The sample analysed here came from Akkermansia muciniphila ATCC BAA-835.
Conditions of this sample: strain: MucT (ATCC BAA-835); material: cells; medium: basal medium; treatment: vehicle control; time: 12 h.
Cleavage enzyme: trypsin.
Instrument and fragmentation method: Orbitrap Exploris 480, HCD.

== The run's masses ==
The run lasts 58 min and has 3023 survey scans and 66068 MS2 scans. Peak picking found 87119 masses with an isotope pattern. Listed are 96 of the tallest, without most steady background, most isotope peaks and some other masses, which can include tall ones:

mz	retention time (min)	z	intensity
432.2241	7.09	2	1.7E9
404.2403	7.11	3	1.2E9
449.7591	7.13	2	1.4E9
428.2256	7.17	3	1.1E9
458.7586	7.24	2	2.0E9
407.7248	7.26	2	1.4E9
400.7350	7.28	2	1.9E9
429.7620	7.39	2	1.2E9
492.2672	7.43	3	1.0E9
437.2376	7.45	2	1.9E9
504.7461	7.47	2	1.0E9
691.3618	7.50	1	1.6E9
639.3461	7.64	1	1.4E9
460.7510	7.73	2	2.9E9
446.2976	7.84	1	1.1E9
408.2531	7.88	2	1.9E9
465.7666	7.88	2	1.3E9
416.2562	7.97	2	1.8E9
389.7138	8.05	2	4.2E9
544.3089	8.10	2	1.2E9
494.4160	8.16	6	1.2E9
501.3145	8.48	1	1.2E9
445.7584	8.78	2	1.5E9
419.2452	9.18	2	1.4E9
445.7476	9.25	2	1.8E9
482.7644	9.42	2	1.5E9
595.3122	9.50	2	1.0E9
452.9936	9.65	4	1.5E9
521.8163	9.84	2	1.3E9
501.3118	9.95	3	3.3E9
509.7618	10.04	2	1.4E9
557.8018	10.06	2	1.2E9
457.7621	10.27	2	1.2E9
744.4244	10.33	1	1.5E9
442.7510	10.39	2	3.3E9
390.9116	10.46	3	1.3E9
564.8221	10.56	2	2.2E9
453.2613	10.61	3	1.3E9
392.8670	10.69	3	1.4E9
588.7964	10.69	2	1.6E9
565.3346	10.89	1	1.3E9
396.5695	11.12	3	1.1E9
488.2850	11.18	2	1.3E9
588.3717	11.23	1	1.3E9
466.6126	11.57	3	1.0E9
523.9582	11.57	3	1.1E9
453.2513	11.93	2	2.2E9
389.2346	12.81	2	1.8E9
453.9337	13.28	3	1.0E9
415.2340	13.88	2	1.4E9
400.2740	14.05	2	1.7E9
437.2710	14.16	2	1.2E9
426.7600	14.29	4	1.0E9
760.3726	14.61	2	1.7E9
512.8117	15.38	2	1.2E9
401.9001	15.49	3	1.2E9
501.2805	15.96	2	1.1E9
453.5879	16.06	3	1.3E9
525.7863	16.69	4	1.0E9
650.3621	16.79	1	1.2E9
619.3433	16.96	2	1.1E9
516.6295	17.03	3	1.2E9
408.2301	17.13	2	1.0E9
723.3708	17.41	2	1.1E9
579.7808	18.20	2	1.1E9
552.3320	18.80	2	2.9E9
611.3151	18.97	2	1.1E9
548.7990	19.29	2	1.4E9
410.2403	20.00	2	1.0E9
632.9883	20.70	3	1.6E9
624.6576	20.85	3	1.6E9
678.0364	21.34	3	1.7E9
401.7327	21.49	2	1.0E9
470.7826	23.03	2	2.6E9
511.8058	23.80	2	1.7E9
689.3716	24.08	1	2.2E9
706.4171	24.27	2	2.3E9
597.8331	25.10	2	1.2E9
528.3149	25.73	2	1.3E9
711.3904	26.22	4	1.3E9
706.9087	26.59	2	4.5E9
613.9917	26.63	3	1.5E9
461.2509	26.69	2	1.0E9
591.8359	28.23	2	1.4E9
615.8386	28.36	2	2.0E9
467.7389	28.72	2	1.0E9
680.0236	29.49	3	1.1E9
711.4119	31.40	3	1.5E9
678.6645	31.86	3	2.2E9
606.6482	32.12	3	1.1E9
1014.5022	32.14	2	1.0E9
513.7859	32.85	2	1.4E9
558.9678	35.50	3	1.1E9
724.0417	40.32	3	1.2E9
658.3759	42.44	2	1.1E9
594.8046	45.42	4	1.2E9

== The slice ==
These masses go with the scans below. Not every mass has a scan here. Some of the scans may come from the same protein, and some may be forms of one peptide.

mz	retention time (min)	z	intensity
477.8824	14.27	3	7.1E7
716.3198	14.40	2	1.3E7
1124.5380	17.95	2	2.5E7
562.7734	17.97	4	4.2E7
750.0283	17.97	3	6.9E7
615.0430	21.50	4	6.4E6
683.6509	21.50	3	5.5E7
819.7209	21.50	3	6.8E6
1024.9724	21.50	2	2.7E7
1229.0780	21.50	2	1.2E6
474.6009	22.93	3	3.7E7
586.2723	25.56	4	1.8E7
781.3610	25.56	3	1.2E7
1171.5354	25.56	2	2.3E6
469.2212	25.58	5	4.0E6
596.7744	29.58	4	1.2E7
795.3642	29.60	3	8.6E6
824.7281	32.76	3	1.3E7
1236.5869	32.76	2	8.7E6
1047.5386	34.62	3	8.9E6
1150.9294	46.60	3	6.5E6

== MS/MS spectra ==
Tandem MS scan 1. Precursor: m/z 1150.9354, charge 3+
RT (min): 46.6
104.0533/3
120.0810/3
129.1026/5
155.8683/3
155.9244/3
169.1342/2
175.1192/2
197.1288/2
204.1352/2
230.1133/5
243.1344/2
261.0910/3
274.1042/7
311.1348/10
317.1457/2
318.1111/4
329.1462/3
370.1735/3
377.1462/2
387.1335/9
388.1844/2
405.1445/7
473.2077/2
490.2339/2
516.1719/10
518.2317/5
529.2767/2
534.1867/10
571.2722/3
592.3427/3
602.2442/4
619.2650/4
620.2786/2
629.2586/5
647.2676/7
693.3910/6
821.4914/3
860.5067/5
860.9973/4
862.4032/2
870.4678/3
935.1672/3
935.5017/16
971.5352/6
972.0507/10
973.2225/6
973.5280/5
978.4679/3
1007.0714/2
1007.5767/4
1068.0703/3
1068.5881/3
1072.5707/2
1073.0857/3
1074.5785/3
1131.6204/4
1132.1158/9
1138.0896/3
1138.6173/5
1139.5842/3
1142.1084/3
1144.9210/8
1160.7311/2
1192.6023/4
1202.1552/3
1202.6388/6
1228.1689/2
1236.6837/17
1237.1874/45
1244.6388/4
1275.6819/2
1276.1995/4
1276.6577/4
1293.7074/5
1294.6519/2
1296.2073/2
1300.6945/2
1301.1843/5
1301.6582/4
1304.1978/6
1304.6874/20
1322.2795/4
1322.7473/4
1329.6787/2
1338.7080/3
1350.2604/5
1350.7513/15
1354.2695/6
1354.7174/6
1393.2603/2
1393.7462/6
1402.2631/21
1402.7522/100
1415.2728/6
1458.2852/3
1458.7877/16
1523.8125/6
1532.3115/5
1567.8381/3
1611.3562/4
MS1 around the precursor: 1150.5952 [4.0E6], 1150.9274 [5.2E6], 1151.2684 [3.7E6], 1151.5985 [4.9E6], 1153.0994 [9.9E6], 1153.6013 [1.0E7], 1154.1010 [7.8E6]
Peak annotations:
m/z 120.08: immonium F
m/z 175.12: y1
m/z 230.11: b2
m/z 274.10: internal-SEG
m/z 317.15: b3
m/z 370.17: b4-H2O
m/z 388.18: b4
m/z 518.23: b5-NH3
m/z 861.00: y16²⁺
m/z 978.47: b10
m/z 1068.07: y20²⁺
m/z 1074.58: y32³⁺
m/z 1132.12: y22²⁺
m/z 1144.92: p-H2O³⁺
m/z 1228.17: y24-H2O²⁺
m/z 1237.19: y24²⁺
m/z 1293.71: y25²⁺
m/z 1350.75: y27²⁺
m/z 1415.27: y28²⁺
m/z 1458.79: y29²⁺
m/z 1523.81: y30-NH3²⁺
m/z 1532.31: y30²⁺
m/z 1567.84: y31²⁺
m/z 1611.36: y32²⁺
Peptide: TQSAFSEGGLPIGAGLEDLGKGLRSQ(deam)IGTLYGTR (confidence 35%)

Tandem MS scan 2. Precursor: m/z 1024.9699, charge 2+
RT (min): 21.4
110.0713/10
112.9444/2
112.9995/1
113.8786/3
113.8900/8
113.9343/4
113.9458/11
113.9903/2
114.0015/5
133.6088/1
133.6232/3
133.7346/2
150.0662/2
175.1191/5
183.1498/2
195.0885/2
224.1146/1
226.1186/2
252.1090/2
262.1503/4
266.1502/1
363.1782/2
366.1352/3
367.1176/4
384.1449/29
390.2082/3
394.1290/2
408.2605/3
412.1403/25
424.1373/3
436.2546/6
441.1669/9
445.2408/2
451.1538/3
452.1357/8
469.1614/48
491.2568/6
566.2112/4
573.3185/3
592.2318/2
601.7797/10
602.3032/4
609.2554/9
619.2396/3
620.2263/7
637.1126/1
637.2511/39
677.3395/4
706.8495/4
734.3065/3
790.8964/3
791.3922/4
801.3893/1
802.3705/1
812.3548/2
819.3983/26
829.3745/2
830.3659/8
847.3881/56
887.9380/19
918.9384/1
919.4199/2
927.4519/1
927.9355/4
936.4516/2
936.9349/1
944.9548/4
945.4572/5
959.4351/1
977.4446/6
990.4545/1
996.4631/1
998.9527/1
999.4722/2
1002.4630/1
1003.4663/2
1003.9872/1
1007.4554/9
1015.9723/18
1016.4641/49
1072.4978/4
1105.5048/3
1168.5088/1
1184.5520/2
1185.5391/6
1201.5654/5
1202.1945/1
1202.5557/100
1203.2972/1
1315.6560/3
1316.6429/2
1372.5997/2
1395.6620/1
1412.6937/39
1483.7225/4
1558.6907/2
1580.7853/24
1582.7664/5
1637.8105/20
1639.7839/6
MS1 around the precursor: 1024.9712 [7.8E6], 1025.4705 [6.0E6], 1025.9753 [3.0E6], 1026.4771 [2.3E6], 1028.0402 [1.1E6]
Peak annotations:
m/z 110.07: immonium H
m/z 175.12: y1
m/z 195.09: internal-HG
m/z 224.11: internal-NH-CO
m/z 226.12: internal-PQ
m/z 252.11: internal-NH
m/z 262.15: y2
m/z 266.15: internal-PAP
m/z 363.18: internal-HGPA
m/z 384.14: a4
m/z 390.21: y3
m/z 394.13: b4-H2O
m/z 412.14: b4
m/z 436.25: internal-PIPQ
m/z 441.17: a5
m/z 451.15: b5-H2O
m/z 452.14: b5-NH3
m/z 469.16: b5
m/z 491.26: y4
m/z 566.21: b6
m/z 601.78: y10²⁺
m/z 609.26: a7
m/z 619.24: b7-H2O
m/z 620.23: b7-NH3
m/z 637.25: b7
m/z 677.34: y5
m/z 706.85: y12²⁺
m/z 734.31: b8
m/z 790.90: y14²⁺
m/z 791.39: y6
m/z 819.40: y15²⁺
m/z 829.37: b9-H2O
m/z 830.37: b16²⁺
m/z 847.39: b9
m/z 887.94: y16²⁺
m/z 936.45: y17-NH3²⁺
m/z 944.95: y17²⁺
m/z 945.46: y17²⁺ M+1
m/z 959.44: y8-H2O
m/z 977.44: y8
m/z 996.46: y18²⁺
m/z 1015.97: p-H2O²⁺
m/z 1016.46: p-NH3²⁺
m/z 1072.50: b11
m/z 1105.50: y9
m/z 1184.55: y10-H2O
m/z 1185.54: y10-NH3
m/z 1202.56: y10
m/z 1315.66: y11
m/z 1372.60: b14
m/z 1395.66: y12-NH3
m/z 1412.69: y12
m/z 1483.72: y13
m/z 1558.69: b15
m/z 1580.79: y14
m/z 1637.81: y15
Peptide: GCNHGPAPIPQEGNWTQSR (confidence 99%)

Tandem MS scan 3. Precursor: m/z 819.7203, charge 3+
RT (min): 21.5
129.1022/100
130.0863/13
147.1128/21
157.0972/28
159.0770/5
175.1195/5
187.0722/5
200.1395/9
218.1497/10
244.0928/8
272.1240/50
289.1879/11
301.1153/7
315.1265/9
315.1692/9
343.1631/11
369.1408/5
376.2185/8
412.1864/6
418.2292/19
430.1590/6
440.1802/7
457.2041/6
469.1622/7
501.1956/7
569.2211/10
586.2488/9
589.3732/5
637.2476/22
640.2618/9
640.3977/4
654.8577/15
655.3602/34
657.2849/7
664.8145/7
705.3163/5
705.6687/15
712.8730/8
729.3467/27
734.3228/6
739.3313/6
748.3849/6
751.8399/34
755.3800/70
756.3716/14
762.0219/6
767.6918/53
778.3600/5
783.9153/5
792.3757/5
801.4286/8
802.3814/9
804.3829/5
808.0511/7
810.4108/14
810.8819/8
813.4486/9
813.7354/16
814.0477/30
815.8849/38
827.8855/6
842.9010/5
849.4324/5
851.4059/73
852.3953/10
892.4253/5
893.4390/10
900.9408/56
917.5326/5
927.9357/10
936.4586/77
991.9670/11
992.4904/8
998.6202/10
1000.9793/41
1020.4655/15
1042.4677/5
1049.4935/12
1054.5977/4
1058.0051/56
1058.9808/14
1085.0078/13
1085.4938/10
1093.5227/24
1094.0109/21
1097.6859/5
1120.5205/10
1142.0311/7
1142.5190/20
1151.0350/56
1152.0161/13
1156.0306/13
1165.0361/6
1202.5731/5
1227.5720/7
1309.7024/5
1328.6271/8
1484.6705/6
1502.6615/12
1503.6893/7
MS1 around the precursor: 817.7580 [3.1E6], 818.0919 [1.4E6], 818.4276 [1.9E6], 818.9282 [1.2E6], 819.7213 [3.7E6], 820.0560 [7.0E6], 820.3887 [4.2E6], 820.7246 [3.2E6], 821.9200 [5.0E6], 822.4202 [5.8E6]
Peak annotations:
m/z 129.10: a2
m/z 130.09: y1-NH3
m/z 147.11: y1
m/z 157.10: b2
m/z 159.08: internal-TG
m/z 187.07: internal-DA
m/z 200.14: y2-H2O
m/z 218.15: y2
m/z 244.09: internal-NE
m/z 272.12: b3
m/z 289.19: y3
m/z 301.12: internal-DAN
m/z 315.17: a4
m/z 343.16: b4
m/z 418.23: y4
m/z 430.16: internal-DANE
m/z 440.18: b5-NH3
m/z 457.20: b5
m/z 569.22: b6-NH3
m/z 586.25: b6
m/z 640.26: b7-NH3
m/z 657.28: b7
m/z 664.81: y12²⁺
m/z 729.35: y20³⁺
m/z 739.33: b8-NH3
m/z 751.84: y13²⁺
m/z 767.69: y21³⁺
m/z 814.05: p-NH3³⁺
m/z 815.88: y14²⁺
m/z 842.90: y15-NH3²⁺
m/z 851.41: y15²⁺
m/z 892.43: y16-NH3²⁺
m/z 893.44: y8
m/z 900.94: y16²⁺
m/z 927.94: y17-NH3²⁺
m/z 936.46: y17²⁺
m/z 991.97: y18-H2O²⁺
m/z 1000.98: y18²⁺
m/z 1020.47: b19²⁺
m/z 1049.49: y19-NH3²⁺
m/z 1058.01: y19²⁺
m/z 1093.52: y20²⁺
m/z 1120.52: b21²⁺
m/z 1142.03: y21-H2O²⁺
m/z 1142.52: y21-NH3²⁺
m/z 1151.04: y21²⁺
m/z 1156.03: b22²⁺
m/z 1227.57: y11
m/z 1328.63: y12
m/z 1484.67: y13-H2O
m/z 1502.66: y13
Peptide: GVDANEAVAKC(pam)TGNYGRFDEAAK (confidence 90%)

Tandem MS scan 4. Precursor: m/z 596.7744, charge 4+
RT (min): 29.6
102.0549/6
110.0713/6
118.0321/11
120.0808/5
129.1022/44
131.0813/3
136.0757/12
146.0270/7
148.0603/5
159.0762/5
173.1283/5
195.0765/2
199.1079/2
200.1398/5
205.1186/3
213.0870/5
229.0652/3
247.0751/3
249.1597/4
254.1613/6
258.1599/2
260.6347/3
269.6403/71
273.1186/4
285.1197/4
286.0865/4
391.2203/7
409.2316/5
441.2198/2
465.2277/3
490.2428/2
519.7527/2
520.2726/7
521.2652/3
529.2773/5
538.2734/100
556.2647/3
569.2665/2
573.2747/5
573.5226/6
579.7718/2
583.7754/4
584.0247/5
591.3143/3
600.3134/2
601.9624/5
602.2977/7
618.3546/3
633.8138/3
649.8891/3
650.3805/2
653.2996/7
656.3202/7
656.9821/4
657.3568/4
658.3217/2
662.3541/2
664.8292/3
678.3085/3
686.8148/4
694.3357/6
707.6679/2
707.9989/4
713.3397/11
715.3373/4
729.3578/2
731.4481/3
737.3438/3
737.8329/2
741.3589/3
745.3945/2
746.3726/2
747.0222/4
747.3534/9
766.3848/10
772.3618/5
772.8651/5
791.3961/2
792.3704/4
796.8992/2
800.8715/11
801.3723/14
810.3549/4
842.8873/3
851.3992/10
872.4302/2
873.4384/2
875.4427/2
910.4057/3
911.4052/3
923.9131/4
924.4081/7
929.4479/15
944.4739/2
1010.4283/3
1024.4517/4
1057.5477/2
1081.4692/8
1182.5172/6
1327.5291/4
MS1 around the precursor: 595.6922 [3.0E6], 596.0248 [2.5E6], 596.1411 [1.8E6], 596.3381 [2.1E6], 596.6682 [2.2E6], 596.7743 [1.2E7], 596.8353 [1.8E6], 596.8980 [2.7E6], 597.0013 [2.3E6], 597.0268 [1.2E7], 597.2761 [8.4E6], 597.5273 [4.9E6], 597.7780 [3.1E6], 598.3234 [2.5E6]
Peak annotations:
m/z 102.05: immonium E
m/z 110.07: immonium H
m/z 118.03: a1
m/z 120.08: immonium F
m/z 131.08: internal-TG-CO
m/z 136.08: immonium Y
m/z 146.03: b1
m/z 148.06: y1
m/z 159.08: internal-TG
m/z 200.14: internal-AK
m/z 213.09: internal-DP
m/z 229.07: b2-H2O
m/z 247.08: b2
m/z 254.16: internal-PR
m/z 260.63: y4-H2O²⁺
m/z 269.64: y4²⁺
m/z 273.12: internal-TGN
m/z 285.12: y2
m/z 286.09: b3-H2O
m/z 391.22: internal-PRH
m/z 441.22: y3
m/z 465.23: y7²⁺
m/z 529.28: y8²⁺
m/z 538.27: y4
m/z 600.31: y10²⁺
m/z 601.96: y15³⁺
m/z 602.30: y15³⁺ M+1
m/z 653.30: y5
m/z 656.32: y16³⁺
m/z 664.83: y11²⁺
m/z 694.34: y17³⁺
m/z 713.34: y18³⁺
m/z 747.02: y19³⁺
m/z 747.35: y19³⁺ M+1
m/z 766.38: y6
m/z 923.91: b16²⁺
m/z 924.41: b16²⁺ M+1
m/z 929.45: y7
m/z 1057.55: y8
m/z 1327.53: b12
Peptide: (ac)-CTGNYGRFDEAAKYIDPRHE (confidence 99%)

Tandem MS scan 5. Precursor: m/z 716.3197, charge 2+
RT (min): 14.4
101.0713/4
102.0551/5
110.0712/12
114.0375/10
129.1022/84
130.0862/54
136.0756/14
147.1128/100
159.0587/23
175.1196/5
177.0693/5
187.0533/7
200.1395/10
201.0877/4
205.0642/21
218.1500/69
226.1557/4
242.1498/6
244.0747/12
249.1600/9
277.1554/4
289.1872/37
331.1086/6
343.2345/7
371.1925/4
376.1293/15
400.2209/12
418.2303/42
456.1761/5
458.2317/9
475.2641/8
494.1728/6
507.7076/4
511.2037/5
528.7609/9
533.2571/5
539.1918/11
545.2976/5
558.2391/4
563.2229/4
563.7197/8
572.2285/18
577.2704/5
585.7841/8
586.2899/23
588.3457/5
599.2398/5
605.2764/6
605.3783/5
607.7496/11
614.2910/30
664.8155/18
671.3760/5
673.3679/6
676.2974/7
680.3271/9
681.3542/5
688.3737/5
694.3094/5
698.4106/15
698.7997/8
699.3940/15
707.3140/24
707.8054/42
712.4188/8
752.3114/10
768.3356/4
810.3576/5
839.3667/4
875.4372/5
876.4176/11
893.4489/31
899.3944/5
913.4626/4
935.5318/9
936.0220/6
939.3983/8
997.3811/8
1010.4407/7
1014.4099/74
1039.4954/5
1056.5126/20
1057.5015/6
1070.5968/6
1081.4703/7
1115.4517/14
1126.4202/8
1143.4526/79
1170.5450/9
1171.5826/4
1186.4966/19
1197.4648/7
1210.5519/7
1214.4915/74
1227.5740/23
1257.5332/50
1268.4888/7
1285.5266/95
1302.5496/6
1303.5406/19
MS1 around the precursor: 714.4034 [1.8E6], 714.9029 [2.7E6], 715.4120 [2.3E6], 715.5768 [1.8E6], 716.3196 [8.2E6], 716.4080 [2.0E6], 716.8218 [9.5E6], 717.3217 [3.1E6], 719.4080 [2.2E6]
Against scan 3, the neutral mass is about 1025.51 Da lighter. Recurring here: scan 3's y1, y2, y3, y4, y8, y11 and y12²⁺. Moved by the same mass, divided by the ion's charge: that scan's b19²⁺ to 507.71 (b9²⁺ here), b21²⁺ to 607.75 (b11²⁺ here).
Peak annotations:
m/z 102.06: immonium E
m/z 129.10: y1-H2O
m/z 130.09: y1-NH3
m/z 136.08: immonium Y
m/z 147.11: y1
m/z 177.07: a2
m/z 187.05: b2-H2O
m/z 200.14: y2-H2O
m/z 201.09: internal-EA
m/z 205.06: b2
m/z 218.15: y2
m/z 244.07: b3-H2O
m/z 289.19: y3
m/z 376.13: b4
m/z 400.22: y4-H2O
m/z 418.23: y4
m/z 507.71: b9²⁺
m/z 528.76: y9²⁺
m/z 533.26: y5
m/z 539.19: b5
m/z 563.22: b10-H2O²⁺
m/z 563.72: b10-NH3²⁺
m/z 572.23: b10²⁺
m/z 577.27: y10-NH3²⁺
m/z 585.78: y10²⁺
m/z 599.24: b11-NH3²⁺
m/z 607.75: b11²⁺
m/z 614.29: y11²⁺
m/z 664.82: y12²⁺
m/z 680.33: y6
m/z 707.31: p-H2O²⁺
m/z 707.81: p-NH3²⁺
m/z 752.31: b7
m/z 875.44: y8-H2O
m/z 876.42: y8-NH3
m/z 893.45: y8
m/z 997.38: b9-NH3
m/z 1014.41: b9
m/z 1056.51: y9
m/z 1115.45: a10
m/z 1126.42: b10-NH3
m/z 1143.45: b10
m/z 1170.55: y10
m/z 1186.50: a11
m/z 1197.46: b11-NH3
m/z 1210.55: y11-NH3
m/z 1214.49: b11
m/z 1227.57: y11
m/z 1257.53: a12
m/z 1285.53: b12
Peptide: CTGNYGRFDEAAK (confidence 99%)

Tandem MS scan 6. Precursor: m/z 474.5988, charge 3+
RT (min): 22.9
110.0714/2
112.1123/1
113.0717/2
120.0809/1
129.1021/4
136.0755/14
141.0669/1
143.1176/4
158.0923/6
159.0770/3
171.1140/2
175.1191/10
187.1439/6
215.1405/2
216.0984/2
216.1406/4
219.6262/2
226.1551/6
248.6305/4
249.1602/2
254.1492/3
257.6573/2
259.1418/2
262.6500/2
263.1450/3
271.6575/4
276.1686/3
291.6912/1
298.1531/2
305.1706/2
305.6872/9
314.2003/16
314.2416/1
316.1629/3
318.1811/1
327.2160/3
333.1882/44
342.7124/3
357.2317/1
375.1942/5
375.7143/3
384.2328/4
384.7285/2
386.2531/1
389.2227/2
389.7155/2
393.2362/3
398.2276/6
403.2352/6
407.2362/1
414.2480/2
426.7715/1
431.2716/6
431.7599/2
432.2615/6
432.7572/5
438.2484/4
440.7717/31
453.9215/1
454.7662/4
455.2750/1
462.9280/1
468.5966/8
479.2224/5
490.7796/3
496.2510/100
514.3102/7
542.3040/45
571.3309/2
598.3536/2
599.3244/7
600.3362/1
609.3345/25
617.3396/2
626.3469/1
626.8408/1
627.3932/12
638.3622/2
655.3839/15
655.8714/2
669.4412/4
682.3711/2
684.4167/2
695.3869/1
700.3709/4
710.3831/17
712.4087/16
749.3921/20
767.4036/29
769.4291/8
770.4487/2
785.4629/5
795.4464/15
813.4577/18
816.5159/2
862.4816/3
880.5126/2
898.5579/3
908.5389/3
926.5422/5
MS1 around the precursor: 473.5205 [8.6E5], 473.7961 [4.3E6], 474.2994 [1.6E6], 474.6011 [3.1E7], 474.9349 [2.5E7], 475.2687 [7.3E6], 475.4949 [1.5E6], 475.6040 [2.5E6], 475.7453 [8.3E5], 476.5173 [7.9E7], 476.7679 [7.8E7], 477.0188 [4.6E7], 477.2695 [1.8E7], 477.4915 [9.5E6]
Peak annotations:
m/z 136.08: immonium Y
m/z 141.07: internal-GT-H2O
m/z 143.12: a2
m/z 158.09: y1-NH3
m/z 159.08: internal-GT
m/z 171.11: b2
m/z 175.12: y1
m/z 187.14: internal-TL-CO
m/z 215.14: internal-TL
m/z 216.10: internal-SQ
m/z 248.63: y4²⁺
m/z 259.14: y2-NH3
m/z 262.65: b5-H2O²⁺
m/z 263.15: b5-NH3²⁺
m/z 271.66: b5²⁺
m/z 276.17: y2
m/z 305.17: y5²⁺
m/z 316.16: y3-NH3
m/z 327.22: b3
m/z 333.19: y3
m/z 375.19: y7-H2O²⁺
m/z 386.25: a4
m/z 398.23: b8-H2O²⁺
m/z 407.24: b8²⁺
m/z 414.25: b4
m/z 454.77: b9-H2O²⁺
m/z 468.60: p-H2O³⁺
m/z 479.22: y4-NH3
m/z 496.25: y4
m/z 514.31: a5
m/z 542.30: b5
m/z 609.33: y5
m/z 617.34: y11-H2O²⁺
m/z 626.35: y11²⁺
m/z 627.39: a6
m/z 638.36: b6-NH3
m/z 655.38: b6
m/z 684.42: a7
m/z 695.39: b7-NH3
m/z 710.38: y6
m/z 712.41: b7
m/z 749.39: y7-H2O
m/z 767.40: y7
m/z 785.46: a8
m/z 795.45: b8-H2O
m/z 813.46: b8
m/z 862.48: y8-H2O
m/z 908.54: b9-H2O
m/z 926.54: b9
Peptide: GLRSQIGTLYGTR (confidence 99%)

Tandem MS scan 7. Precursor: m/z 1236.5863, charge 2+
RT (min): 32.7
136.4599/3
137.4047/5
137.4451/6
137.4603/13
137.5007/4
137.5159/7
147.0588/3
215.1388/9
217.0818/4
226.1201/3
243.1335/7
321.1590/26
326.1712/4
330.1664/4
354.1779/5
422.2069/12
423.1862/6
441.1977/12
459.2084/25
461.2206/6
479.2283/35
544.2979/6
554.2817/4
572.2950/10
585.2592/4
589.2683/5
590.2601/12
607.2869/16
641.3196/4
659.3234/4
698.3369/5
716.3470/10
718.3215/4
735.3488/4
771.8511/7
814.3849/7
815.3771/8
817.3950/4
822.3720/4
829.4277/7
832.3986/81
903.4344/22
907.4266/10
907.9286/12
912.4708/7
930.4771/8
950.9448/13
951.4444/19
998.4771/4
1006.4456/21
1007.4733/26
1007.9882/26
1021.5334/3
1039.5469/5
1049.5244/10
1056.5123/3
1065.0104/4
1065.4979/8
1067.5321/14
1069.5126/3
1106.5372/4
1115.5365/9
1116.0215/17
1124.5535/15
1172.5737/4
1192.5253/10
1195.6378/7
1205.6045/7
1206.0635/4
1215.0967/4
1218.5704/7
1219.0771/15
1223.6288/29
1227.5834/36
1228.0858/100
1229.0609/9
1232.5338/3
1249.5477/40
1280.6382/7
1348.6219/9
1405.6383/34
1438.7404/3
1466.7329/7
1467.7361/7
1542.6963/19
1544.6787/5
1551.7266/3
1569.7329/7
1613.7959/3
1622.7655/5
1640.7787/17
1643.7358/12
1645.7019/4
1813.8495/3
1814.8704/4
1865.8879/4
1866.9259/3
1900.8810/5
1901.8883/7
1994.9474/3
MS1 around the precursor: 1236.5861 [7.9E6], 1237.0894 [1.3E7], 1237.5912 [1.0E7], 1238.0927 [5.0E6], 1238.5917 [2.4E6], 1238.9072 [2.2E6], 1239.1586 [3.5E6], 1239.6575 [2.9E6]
Peak annotations:
m/z 215.14: a2
m/z 217.08: internal-TD
m/z 226.12: internal-PQ
m/z 243.13: b2
m/z 321.16: y2
m/z 326.17: b3-H2O
m/z 330.17: internal-ITD
m/z 354.18: internal-PQQ
m/z 422.21: y3
m/z 441.20: b4-H2O
m/z 459.21: b4
m/z 461.22: y4-H2O
m/z 479.23: y4
m/z 544.30: a5
m/z 554.28: b5-H2O
m/z 572.30: b5
m/z 590.26: y5-NH3
m/z 607.29: y5
m/z 641.32: b6-H2O
m/z 659.32: b6
m/z 698.34: b7-H2O
m/z 716.35: b7
m/z 718.32: y6-NH3
m/z 735.35: y6
m/z 771.85: y14²⁺
m/z 814.38: y7-H2O
m/z 815.38: y7-NH3
m/z 822.37: y15²⁺
m/z 829.43: b8
m/z 832.40: y7
m/z 903.43: y8
m/z 907.43: y17²⁺
m/z 907.93: y17²⁺ M+1
m/z 912.47: b9-H2O
m/z 930.48: b9
m/z 950.94: y18²⁺
m/z 951.44: y18²⁺ M+1
m/z 998.48: y19-H2O²⁺
m/z 1006.45: y9
m/z 1039.55: a10
m/z 1049.52: b10-H2O
m/z 1067.53: b10
m/z 1106.54: b11-H2O
m/z 1124.55: b11
m/z 1192.53: y10
m/z 1195.64: a12
m/z 1223.63: b12
m/z 1227.58: p-H2O²⁺
m/z 1228.09: p-H2O²⁺ M+1
m/z 1249.55: y11
m/z 1280.64: b13
m/z 1348.62: y12
m/z 1405.64: y13
m/z 1438.74: a14
m/z 1466.73: b14
m/z 1467.74: b14 M+1
m/z 1542.70: y14
m/z 1551.73: b15-H2O
m/z 1569.73: b15
m/z 1622.77: b16-H2O
m/z 1640.78: b16
m/z 1643.74: y15
m/z 1813.85: y17
m/z 1865.89: b18
m/z 1900.88: y18
m/z 1901.89: y18 M+1
Peptide: EITDISGLTHGVGWCAPQQGTC(pam)K (confidence 75%)

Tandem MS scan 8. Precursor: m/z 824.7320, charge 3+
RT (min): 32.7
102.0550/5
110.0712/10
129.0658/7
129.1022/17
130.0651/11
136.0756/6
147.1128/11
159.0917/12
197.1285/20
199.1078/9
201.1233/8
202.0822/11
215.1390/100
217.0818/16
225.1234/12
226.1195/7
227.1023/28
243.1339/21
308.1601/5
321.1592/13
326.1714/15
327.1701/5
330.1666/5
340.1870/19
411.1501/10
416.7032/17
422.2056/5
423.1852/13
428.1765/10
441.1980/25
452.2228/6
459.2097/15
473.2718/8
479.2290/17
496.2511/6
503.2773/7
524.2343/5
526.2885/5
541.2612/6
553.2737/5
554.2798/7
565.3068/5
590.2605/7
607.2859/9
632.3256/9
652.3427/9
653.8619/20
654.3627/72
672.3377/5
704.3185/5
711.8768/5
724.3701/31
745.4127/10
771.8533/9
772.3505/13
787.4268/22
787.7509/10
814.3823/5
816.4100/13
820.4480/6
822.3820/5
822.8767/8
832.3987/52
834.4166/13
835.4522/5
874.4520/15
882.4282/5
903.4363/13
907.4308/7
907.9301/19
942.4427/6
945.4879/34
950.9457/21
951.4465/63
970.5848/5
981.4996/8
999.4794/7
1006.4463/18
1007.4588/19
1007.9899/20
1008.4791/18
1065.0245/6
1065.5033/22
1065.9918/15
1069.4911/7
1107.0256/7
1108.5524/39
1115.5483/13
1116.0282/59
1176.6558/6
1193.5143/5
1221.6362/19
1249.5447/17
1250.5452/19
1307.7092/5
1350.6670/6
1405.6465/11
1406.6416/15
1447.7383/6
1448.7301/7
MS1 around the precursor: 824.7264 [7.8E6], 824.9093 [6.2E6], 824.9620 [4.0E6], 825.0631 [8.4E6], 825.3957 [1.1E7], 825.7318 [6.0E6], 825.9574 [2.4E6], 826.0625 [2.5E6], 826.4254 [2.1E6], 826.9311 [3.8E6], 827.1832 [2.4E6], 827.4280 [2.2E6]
Peak annotations:
m/z 102.06: a1
m/z 110.07: immonium H
m/z 129.10: y1-H2O
m/z 147.11: y1
m/z 159.09: immonium W
m/z 215.14: a2
m/z 225.12: b2-H2O
m/z 243.13: b2
m/z 321.16: y2
m/z 326.17: b3-H2O
m/z 330.17: internal-ITD
m/z 416.70: y7²⁺
m/z 422.21: y3
m/z 441.20: b4-H2O
m/z 452.22: y8²⁺
m/z 459.21: b4
m/z 479.23: y4
m/z 554.28: b5-H2O
m/z 590.26: y5-NH3
m/z 607.29: y5
m/z 771.85: y14²⁺
m/z 772.35: y14²⁺ M+1
m/z 814.38: y7-H2O
m/z 822.38: y15²⁺
m/z 822.88: y15²⁺ M+1
m/z 832.40: y7
m/z 903.44: y8
m/z 907.43: y17²⁺
m/z 950.95: y18²⁺
m/z 1006.45: y9
m/z 1249.54: y11
m/z 1250.55: y11 M+1
m/z 1405.65: y13
m/z 1406.64: y13 M+1
m/z 1448.73: b14-H2O
Peptide: EITDISGLTHGVGWCAPQQGTC(pam)K (confidence 90%)

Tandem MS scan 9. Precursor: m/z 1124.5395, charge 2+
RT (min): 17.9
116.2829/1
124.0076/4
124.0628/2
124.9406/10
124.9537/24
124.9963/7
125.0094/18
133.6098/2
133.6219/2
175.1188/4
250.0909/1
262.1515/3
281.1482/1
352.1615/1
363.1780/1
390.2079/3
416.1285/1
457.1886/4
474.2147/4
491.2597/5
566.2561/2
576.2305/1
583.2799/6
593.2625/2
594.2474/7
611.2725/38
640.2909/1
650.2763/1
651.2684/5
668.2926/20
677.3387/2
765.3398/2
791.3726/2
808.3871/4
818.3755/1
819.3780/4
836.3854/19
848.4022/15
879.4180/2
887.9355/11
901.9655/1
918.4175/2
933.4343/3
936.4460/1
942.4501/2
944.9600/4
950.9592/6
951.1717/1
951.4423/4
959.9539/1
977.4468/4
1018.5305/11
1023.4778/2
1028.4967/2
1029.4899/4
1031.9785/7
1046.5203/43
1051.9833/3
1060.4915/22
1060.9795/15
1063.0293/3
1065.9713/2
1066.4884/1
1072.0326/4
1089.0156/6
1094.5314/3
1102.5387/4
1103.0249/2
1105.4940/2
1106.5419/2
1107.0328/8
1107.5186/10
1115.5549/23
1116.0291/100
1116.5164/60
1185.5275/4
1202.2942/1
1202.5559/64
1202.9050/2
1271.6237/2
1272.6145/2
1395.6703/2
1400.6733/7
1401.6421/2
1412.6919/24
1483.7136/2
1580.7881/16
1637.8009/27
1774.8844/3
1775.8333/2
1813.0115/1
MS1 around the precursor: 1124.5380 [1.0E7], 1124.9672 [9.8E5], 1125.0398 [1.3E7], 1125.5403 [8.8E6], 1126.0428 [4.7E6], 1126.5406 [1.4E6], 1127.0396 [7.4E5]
Against scan 2, the neutral mass is about 199.14 Da heavier. Shared peaks include scan 2's y9, y10, y12, y13, y14, y15, y16²⁺ and y17²⁺. Shifted by that mass: that scan's b4 to 611.27 (b5 here), b5 to 668.29 (b6 here), b6 to 765.34 (b7 here), b7 to 836.39 (b8 here), b8 to 933.43 (b9 here).
Peak annotations:
m/z 175.12: y1
m/z 262.15: y2
m/z 363.18: internal-HGPA
m/z 390.21: y3
m/z 457.19: b4-NH3
m/z 474.21: b4
m/z 491.26: y4
m/z 583.28: a5
m/z 593.26: b5-H2O
m/z 594.25: b5-NH3
m/z 611.27: b5
m/z 650.28: b6-H2O
m/z 651.27: b6-NH3
m/z 668.29: b6
m/z 677.34: y5
m/z 765.34: b7
m/z 791.37: y6
m/z 808.39: a8
m/z 818.38: b8-H2O
m/z 836.39: b8
m/z 848.40: y7
m/z 879.42: b16²⁺
m/z 887.94: y16²⁺
m/z 933.43: b9
m/z 936.45: y17-NH3²⁺
m/z 944.96: y17²⁺
m/z 977.45: y8
m/z 1018.53: a10
m/z 1023.48: y18-NH3²⁺
m/z 1028.50: b10-H2O
m/z 1029.49: b10-NH3
m/z 1031.98: y18²⁺
m/z 1046.52: b10
m/z 1051.98: y19-NH3²⁺
m/z 1060.49: y19²⁺
m/z 1105.49: y9
m/z 1116.03: p-NH3²⁺
m/z 1185.53: y10-NH3
m/z 1202.56: y10
m/z 1271.62: b12
m/z 1395.67: y12-NH3
m/z 1400.67: b13
m/z 1412.69: y12
m/z 1483.71: y13
m/z 1580.79: y14
m/z 1637.80: y15
m/z 1774.88: y16
Peptide: KGC(pam)NHGPAPIPQEGNWTQSR (confidence 90%)

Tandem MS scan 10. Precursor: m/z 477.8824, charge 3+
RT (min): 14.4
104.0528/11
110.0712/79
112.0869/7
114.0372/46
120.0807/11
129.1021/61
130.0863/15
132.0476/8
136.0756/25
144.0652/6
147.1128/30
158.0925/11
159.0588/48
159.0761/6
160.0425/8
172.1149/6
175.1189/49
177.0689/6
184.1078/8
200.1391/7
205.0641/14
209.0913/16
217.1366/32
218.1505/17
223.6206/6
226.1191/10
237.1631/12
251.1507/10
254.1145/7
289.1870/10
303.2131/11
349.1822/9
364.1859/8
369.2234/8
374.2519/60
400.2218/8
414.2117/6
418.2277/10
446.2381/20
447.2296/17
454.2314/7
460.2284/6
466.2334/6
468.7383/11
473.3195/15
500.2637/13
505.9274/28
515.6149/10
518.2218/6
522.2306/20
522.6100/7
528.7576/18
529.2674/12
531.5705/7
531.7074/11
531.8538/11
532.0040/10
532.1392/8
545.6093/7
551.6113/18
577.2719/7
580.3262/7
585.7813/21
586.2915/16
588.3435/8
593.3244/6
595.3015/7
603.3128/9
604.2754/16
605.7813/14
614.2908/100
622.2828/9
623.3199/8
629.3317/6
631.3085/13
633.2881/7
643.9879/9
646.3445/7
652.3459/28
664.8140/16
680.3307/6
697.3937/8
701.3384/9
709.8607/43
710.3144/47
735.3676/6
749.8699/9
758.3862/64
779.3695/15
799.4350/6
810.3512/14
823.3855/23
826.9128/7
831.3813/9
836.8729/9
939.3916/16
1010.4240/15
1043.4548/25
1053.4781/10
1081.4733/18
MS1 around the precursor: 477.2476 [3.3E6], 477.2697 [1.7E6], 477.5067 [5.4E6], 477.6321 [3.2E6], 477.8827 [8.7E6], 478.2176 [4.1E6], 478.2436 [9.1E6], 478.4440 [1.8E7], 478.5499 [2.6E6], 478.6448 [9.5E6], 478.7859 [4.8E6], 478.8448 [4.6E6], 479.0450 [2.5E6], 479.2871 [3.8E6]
The same neutral mass as scan 5, in a different charge state and at about the same time. The peaks in common include that scan's y2, y3, y4, y6, y9²⁺, y10²⁺, y11²⁺ and y12²⁺.
Peak annotations:
m/z 112.09: immonium R-NH3
m/z 120.08: immonium F
m/z 129.10: y1-H2O
m/z 130.09: y1-NH3
m/z 136.08: immonium Y
m/z 147.11: y1
m/z 177.07: a2
m/z 200.14: y2-H2O
m/z 205.06: b2
m/z 218.15: y2
m/z 289.19: y3
m/z 400.22: y4-H2O
m/z 418.23: y4
m/z 447.23: y8²⁺
m/z 528.76: y9²⁺
m/z 577.27: y10-NH3²⁺
m/z 585.78: y10²⁺
m/z 605.78: y11-NH3²⁺
m/z 614.29: y11²⁺
m/z 664.81: y12²⁺
m/z 680.33: y6
Peptide: CTGNYGRFDEAAK (confidence 99%)
Likely co-fragmented peptide: NKDTYIHPDNSRFPNDVAKR (5+), giving y1 175.12, y2 303.21, y3 374.25, y4 473.32, y5 588.34, b5 622.28, b6 735.37

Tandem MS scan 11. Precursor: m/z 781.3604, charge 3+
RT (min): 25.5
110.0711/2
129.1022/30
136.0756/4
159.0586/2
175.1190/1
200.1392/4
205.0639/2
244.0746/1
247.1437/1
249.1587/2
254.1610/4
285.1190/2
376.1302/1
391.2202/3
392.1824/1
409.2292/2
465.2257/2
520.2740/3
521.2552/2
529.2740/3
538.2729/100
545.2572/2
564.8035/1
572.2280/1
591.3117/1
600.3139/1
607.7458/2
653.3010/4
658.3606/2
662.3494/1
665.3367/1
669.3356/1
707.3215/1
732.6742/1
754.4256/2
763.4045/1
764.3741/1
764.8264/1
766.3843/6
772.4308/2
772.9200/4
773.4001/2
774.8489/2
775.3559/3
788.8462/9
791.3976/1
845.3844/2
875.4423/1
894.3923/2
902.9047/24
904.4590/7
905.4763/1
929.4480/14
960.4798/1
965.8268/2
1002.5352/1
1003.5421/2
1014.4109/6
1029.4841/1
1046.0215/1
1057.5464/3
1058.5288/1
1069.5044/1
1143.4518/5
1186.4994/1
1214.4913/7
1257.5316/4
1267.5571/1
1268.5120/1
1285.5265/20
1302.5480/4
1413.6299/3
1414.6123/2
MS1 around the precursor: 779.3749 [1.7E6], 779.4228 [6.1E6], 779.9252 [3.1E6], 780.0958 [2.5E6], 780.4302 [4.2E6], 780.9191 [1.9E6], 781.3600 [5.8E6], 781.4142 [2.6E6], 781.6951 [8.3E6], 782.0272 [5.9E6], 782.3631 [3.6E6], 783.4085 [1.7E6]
Against scan 4, the neutral mass is about 42.01 Da lighter. Shared peaks include scan 4's y4, y5, y6, y7, y7²⁺, y8, y8²⁺ and y10²⁺. Shifted by that mass, divided by the ion's charge: scan 4's b2 to 205.06, b12 to 1285.53, b16²⁺ to 902.90.
Peak annotations:
m/z 110.07: immonium H
m/z 136.08: immonium Y
m/z 200.14: internal-AK
m/z 205.06: b2
m/z 244.07: b3-H2O
m/z 254.16: internal-PR
m/z 285.12: y2
m/z 376.13: b4
m/z 391.22: internal-PRH
m/z 392.18: internal-YID
m/z 465.23: y7²⁺
m/z 520.27: y8-H2O²⁺
m/z 529.27: y8²⁺
m/z 538.27: y4
m/z 572.23: b10²⁺
m/z 591.31: y10-H2O²⁺
m/z 600.31: y10²⁺
m/z 607.75: b11²⁺
m/z 653.30: y5
m/z 707.32: b13²⁺
m/z 766.38: y6
m/z 775.36: p-H2O³⁺
m/z 788.85: b14²⁺
m/z 845.38: b15²⁺
m/z 894.39: b16-NH3²⁺
m/z 902.90: b16²⁺
m/z 929.45: y7
m/z 1014.41: b9
m/z 1029.48: b18²⁺
m/z 1057.55: y8
m/z 1069.50: y18²⁺
m/z 1143.45: b10
m/z 1186.50: a11
m/z 1214.49: b11
m/z 1257.53: a12
m/z 1268.51: b12-NH3
m/z 1285.53: b12
m/z 1413.63: b13
Peptide: CTGNYGRFDEAAKYIDPRHE (confidence 99%)

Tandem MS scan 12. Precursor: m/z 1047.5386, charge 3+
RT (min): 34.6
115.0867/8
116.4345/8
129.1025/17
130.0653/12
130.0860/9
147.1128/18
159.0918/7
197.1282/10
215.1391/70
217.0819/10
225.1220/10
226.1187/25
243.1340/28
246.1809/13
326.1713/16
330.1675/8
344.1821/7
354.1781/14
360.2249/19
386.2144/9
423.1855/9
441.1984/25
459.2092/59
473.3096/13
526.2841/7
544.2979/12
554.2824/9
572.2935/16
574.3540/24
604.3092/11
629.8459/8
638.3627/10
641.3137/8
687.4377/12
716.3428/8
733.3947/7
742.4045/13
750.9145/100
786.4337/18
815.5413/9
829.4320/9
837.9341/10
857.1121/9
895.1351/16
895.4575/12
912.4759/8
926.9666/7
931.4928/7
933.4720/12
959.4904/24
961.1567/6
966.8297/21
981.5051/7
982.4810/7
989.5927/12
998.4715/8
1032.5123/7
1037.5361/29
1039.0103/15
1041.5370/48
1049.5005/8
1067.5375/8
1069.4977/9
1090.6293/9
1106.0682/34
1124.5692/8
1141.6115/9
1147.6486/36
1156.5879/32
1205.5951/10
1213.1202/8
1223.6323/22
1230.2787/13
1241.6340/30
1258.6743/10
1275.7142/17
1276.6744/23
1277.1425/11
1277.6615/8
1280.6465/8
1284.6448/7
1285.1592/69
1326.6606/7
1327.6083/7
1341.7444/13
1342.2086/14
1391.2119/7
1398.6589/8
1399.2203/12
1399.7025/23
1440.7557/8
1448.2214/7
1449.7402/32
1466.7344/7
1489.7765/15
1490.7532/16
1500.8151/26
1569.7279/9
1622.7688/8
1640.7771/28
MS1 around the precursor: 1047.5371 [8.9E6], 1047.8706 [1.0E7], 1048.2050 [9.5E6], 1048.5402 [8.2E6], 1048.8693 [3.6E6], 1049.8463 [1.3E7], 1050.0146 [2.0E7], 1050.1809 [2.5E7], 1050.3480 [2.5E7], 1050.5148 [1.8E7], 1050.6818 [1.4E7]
Compared with scan 8, this peptide measures about 668.42 Da heavier. Shared peaks include scan 8's b2, b4 and y1. Moved by the same mass: that scan's y2 to 989.59 (y8 here), y3 to 1090.63 (y9 here), y4 to 1147.65 (y10 here), y5 to 1275.71 (y11 here), y7 to 1500.82 (y13 here).
Peak annotations:
m/z 129.10: y1-H2O
m/z 130.09: y1-NH3
m/z 147.11: y1
m/z 159.09: immonium W
m/z 215.14: a2
m/z 217.08: internal-TD
m/z 225.12: b2-H2O
m/z 226.12: internal-PQ
m/z 243.13: b2
m/z 246.18: y2
m/z 326.17: b3-H2O
m/z 330.17: internal-ITD
m/z 344.18: b3
m/z 354.18: internal-PQQ
m/z 360.22: y3
m/z 441.20: b4-H2O
m/z 459.21: b4
m/z 473.31: y4
m/z 544.30: a5
m/z 554.28: b5-H2O
m/z 572.29: b5
m/z 574.35: y5
m/z 629.85: y11-NH3²⁺
m/z 638.36: y11²⁺
m/z 641.31: b6-H2O
m/z 687.44: y6
m/z 716.34: b7
m/z 742.40: y13-NH3²⁺
m/z 750.91: y13²⁺
m/z 786.43: y14²⁺
m/z 815.54: y7
m/z 829.43: b8
m/z 837.93: y15²⁺
m/z 912.48: b9-H2O
m/z 959.49: y17²⁺
m/z 966.83: y27³⁺
m/z 989.59: y8
m/z 1037.54: y19²⁺
m/z 1041.54: p-H2O³⁺
m/z 1067.54: b10
m/z 1090.63: y9
m/z 1106.07: y20²⁺
m/z 1124.57: b11
m/z 1147.65: y10
m/z 1156.59: y21²⁺
m/z 1213.12: y22²⁺
m/z 1223.63: b12
m/z 1241.63: y23²⁺
m/z 1258.67: y11-NH3
m/z 1275.71: y11
m/z 1280.65: b13
m/z 1285.16: y24²⁺
m/z 1391.21: b26²⁺
m/z 1399.22: y26²⁺
m/z 1440.76: y27-H2O²⁺
m/z 1448.22: b27²⁺
m/z 1449.74: y27²⁺
m/z 1466.73: b14
m/z 1500.82: y13
m/z 1569.73: b15
m/z 1622.77: b16-H2O
m/z 1640.78: b16
Peptide: EITDISGLTHGVGWCAPQQGTC(pam)KLTLNVK (confidence 90%)

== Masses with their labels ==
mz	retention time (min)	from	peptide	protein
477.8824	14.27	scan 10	CTGNYGRFDEAAK	NIF system FeS cluster assembly NifU N-terminal domain-containing protein (B2UNK0)
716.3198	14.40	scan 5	CTGNYGRFDEAAK	NIF system FeS cluster assembly NifU N-terminal domain-containing protein (B2UNK0)
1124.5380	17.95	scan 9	KGC(pam)NHGPAPIPQEGNWTQSR	NIF system FeS cluster assembly NifU N-terminal domain-containing protein (B2UNK0)
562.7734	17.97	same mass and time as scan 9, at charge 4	KGC(pam)NHGPAPIPQEGNWTQSR	NIF system FeS cluster assembly NifU N-terminal domain-containing protein (B2UNK0)
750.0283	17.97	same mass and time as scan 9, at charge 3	KGC(pam)NHGPAPIPQEGNWTQSR	NIF system FeS cluster assembly NifU N-terminal domain-containing protein (B2UNK0)
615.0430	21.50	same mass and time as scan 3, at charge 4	GVDANEAVAKC(pam)TGNYGRFDEAAK	NIF system FeS cluster assembly NifU N-terminal domain-containing protein (B2UNK0)
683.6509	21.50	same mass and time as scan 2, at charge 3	GCNHGPAPIPQEGNWTQSR	NIF system FeS cluster assembly NifU N-terminal domain-containing protein (B2UNK0)
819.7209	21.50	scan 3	GVDANEAVAKC(pam)TGNYGRFDEAAK	NIF system FeS cluster assembly NifU N-terminal domain-containing protein (B2UNK0)
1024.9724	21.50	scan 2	GCNHGPAPIPQEGNWTQSR	NIF system FeS cluster assembly NifU N-terminal domain-containing protein (B2UNK0)
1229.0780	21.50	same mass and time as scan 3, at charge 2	GVDANEAVAKC(pam)TGNYGRFDEAAK	NIF system FeS cluster assembly NifU N-terminal domain-containing protein (B2UNK0)
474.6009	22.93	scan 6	GLRSQIGTLYGTR	NIF system FeS cluster assembly NifU N-terminal domain-containing protein (B2UNK0)
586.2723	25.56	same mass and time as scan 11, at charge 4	CTGNYGRFDEAAKYIDPRHE	NIF system FeS cluster assembly NifU N-terminal domain-containing protein (B2UNK0)
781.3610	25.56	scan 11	CTGNYGRFDEAAKYIDPRHE	NIF system FeS cluster assembly NifU N-terminal domain-containing protein (B2UNK0)
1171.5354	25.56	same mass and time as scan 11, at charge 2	CTGNYGRFDEAAKYIDPRHE	NIF system FeS cluster assembly NifU N-terminal domain-containing protein (B2UNK0)
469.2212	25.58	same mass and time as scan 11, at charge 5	CTGNYGRFDEAAKYIDPRHE	NIF system FeS cluster assembly NifU N-terminal domain-containing protein (B2UNK0)
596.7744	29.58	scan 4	(ac)-CTGNYGRFDEAAKYIDPRHE	NIF system FeS cluster assembly NifU N-terminal domain-containing protein (B2UNK0)
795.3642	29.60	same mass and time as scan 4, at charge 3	(ac)-CTGNYGRFDEAAKYIDPRHE	NIF system FeS cluster assembly NifU N-terminal domain-containing protein (B2UNK0)
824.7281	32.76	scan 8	EITDISGLTHGVGWCAPQQGTC(pam)K	NIF system FeS cluster assembly NifU N-terminal domain-containing protein (B2UNK0)
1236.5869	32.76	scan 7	EITDISGLTHGVGWCAPQQGTC(pam)K (uncertain)	NIF system FeS cluster assembly NifU N-terminal domain-containing protein (B2UNK0), if the peptide is right
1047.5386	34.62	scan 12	EITDISGLTHGVGWCAPQQGTC(pam)KLTLNVK	NIF system FeS cluster assembly NifU N-terminal domain-containing protein (B2UNK0)
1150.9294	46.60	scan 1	TQSAFSEGGLPIGAGLEDLGKGLRSQ(deam)IGTLYGTR (only a guess)	NIF system FeS cluster assembly NifU N-terminal domain-containing protein (B2UNK0), if the peptide is right

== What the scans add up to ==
- Scans 2, 3, 4, 5, 6, 8, 9, 10, 11 and 12: 8 peptides of NIF system FeS cluster assembly NifU N-terminal domain-containing protein (Amuc_1902, B2UNK0). These scans cover residues 15-63, 146-158 and 201-230 of its 230 residues. Scans 1 and 7 may belong here too.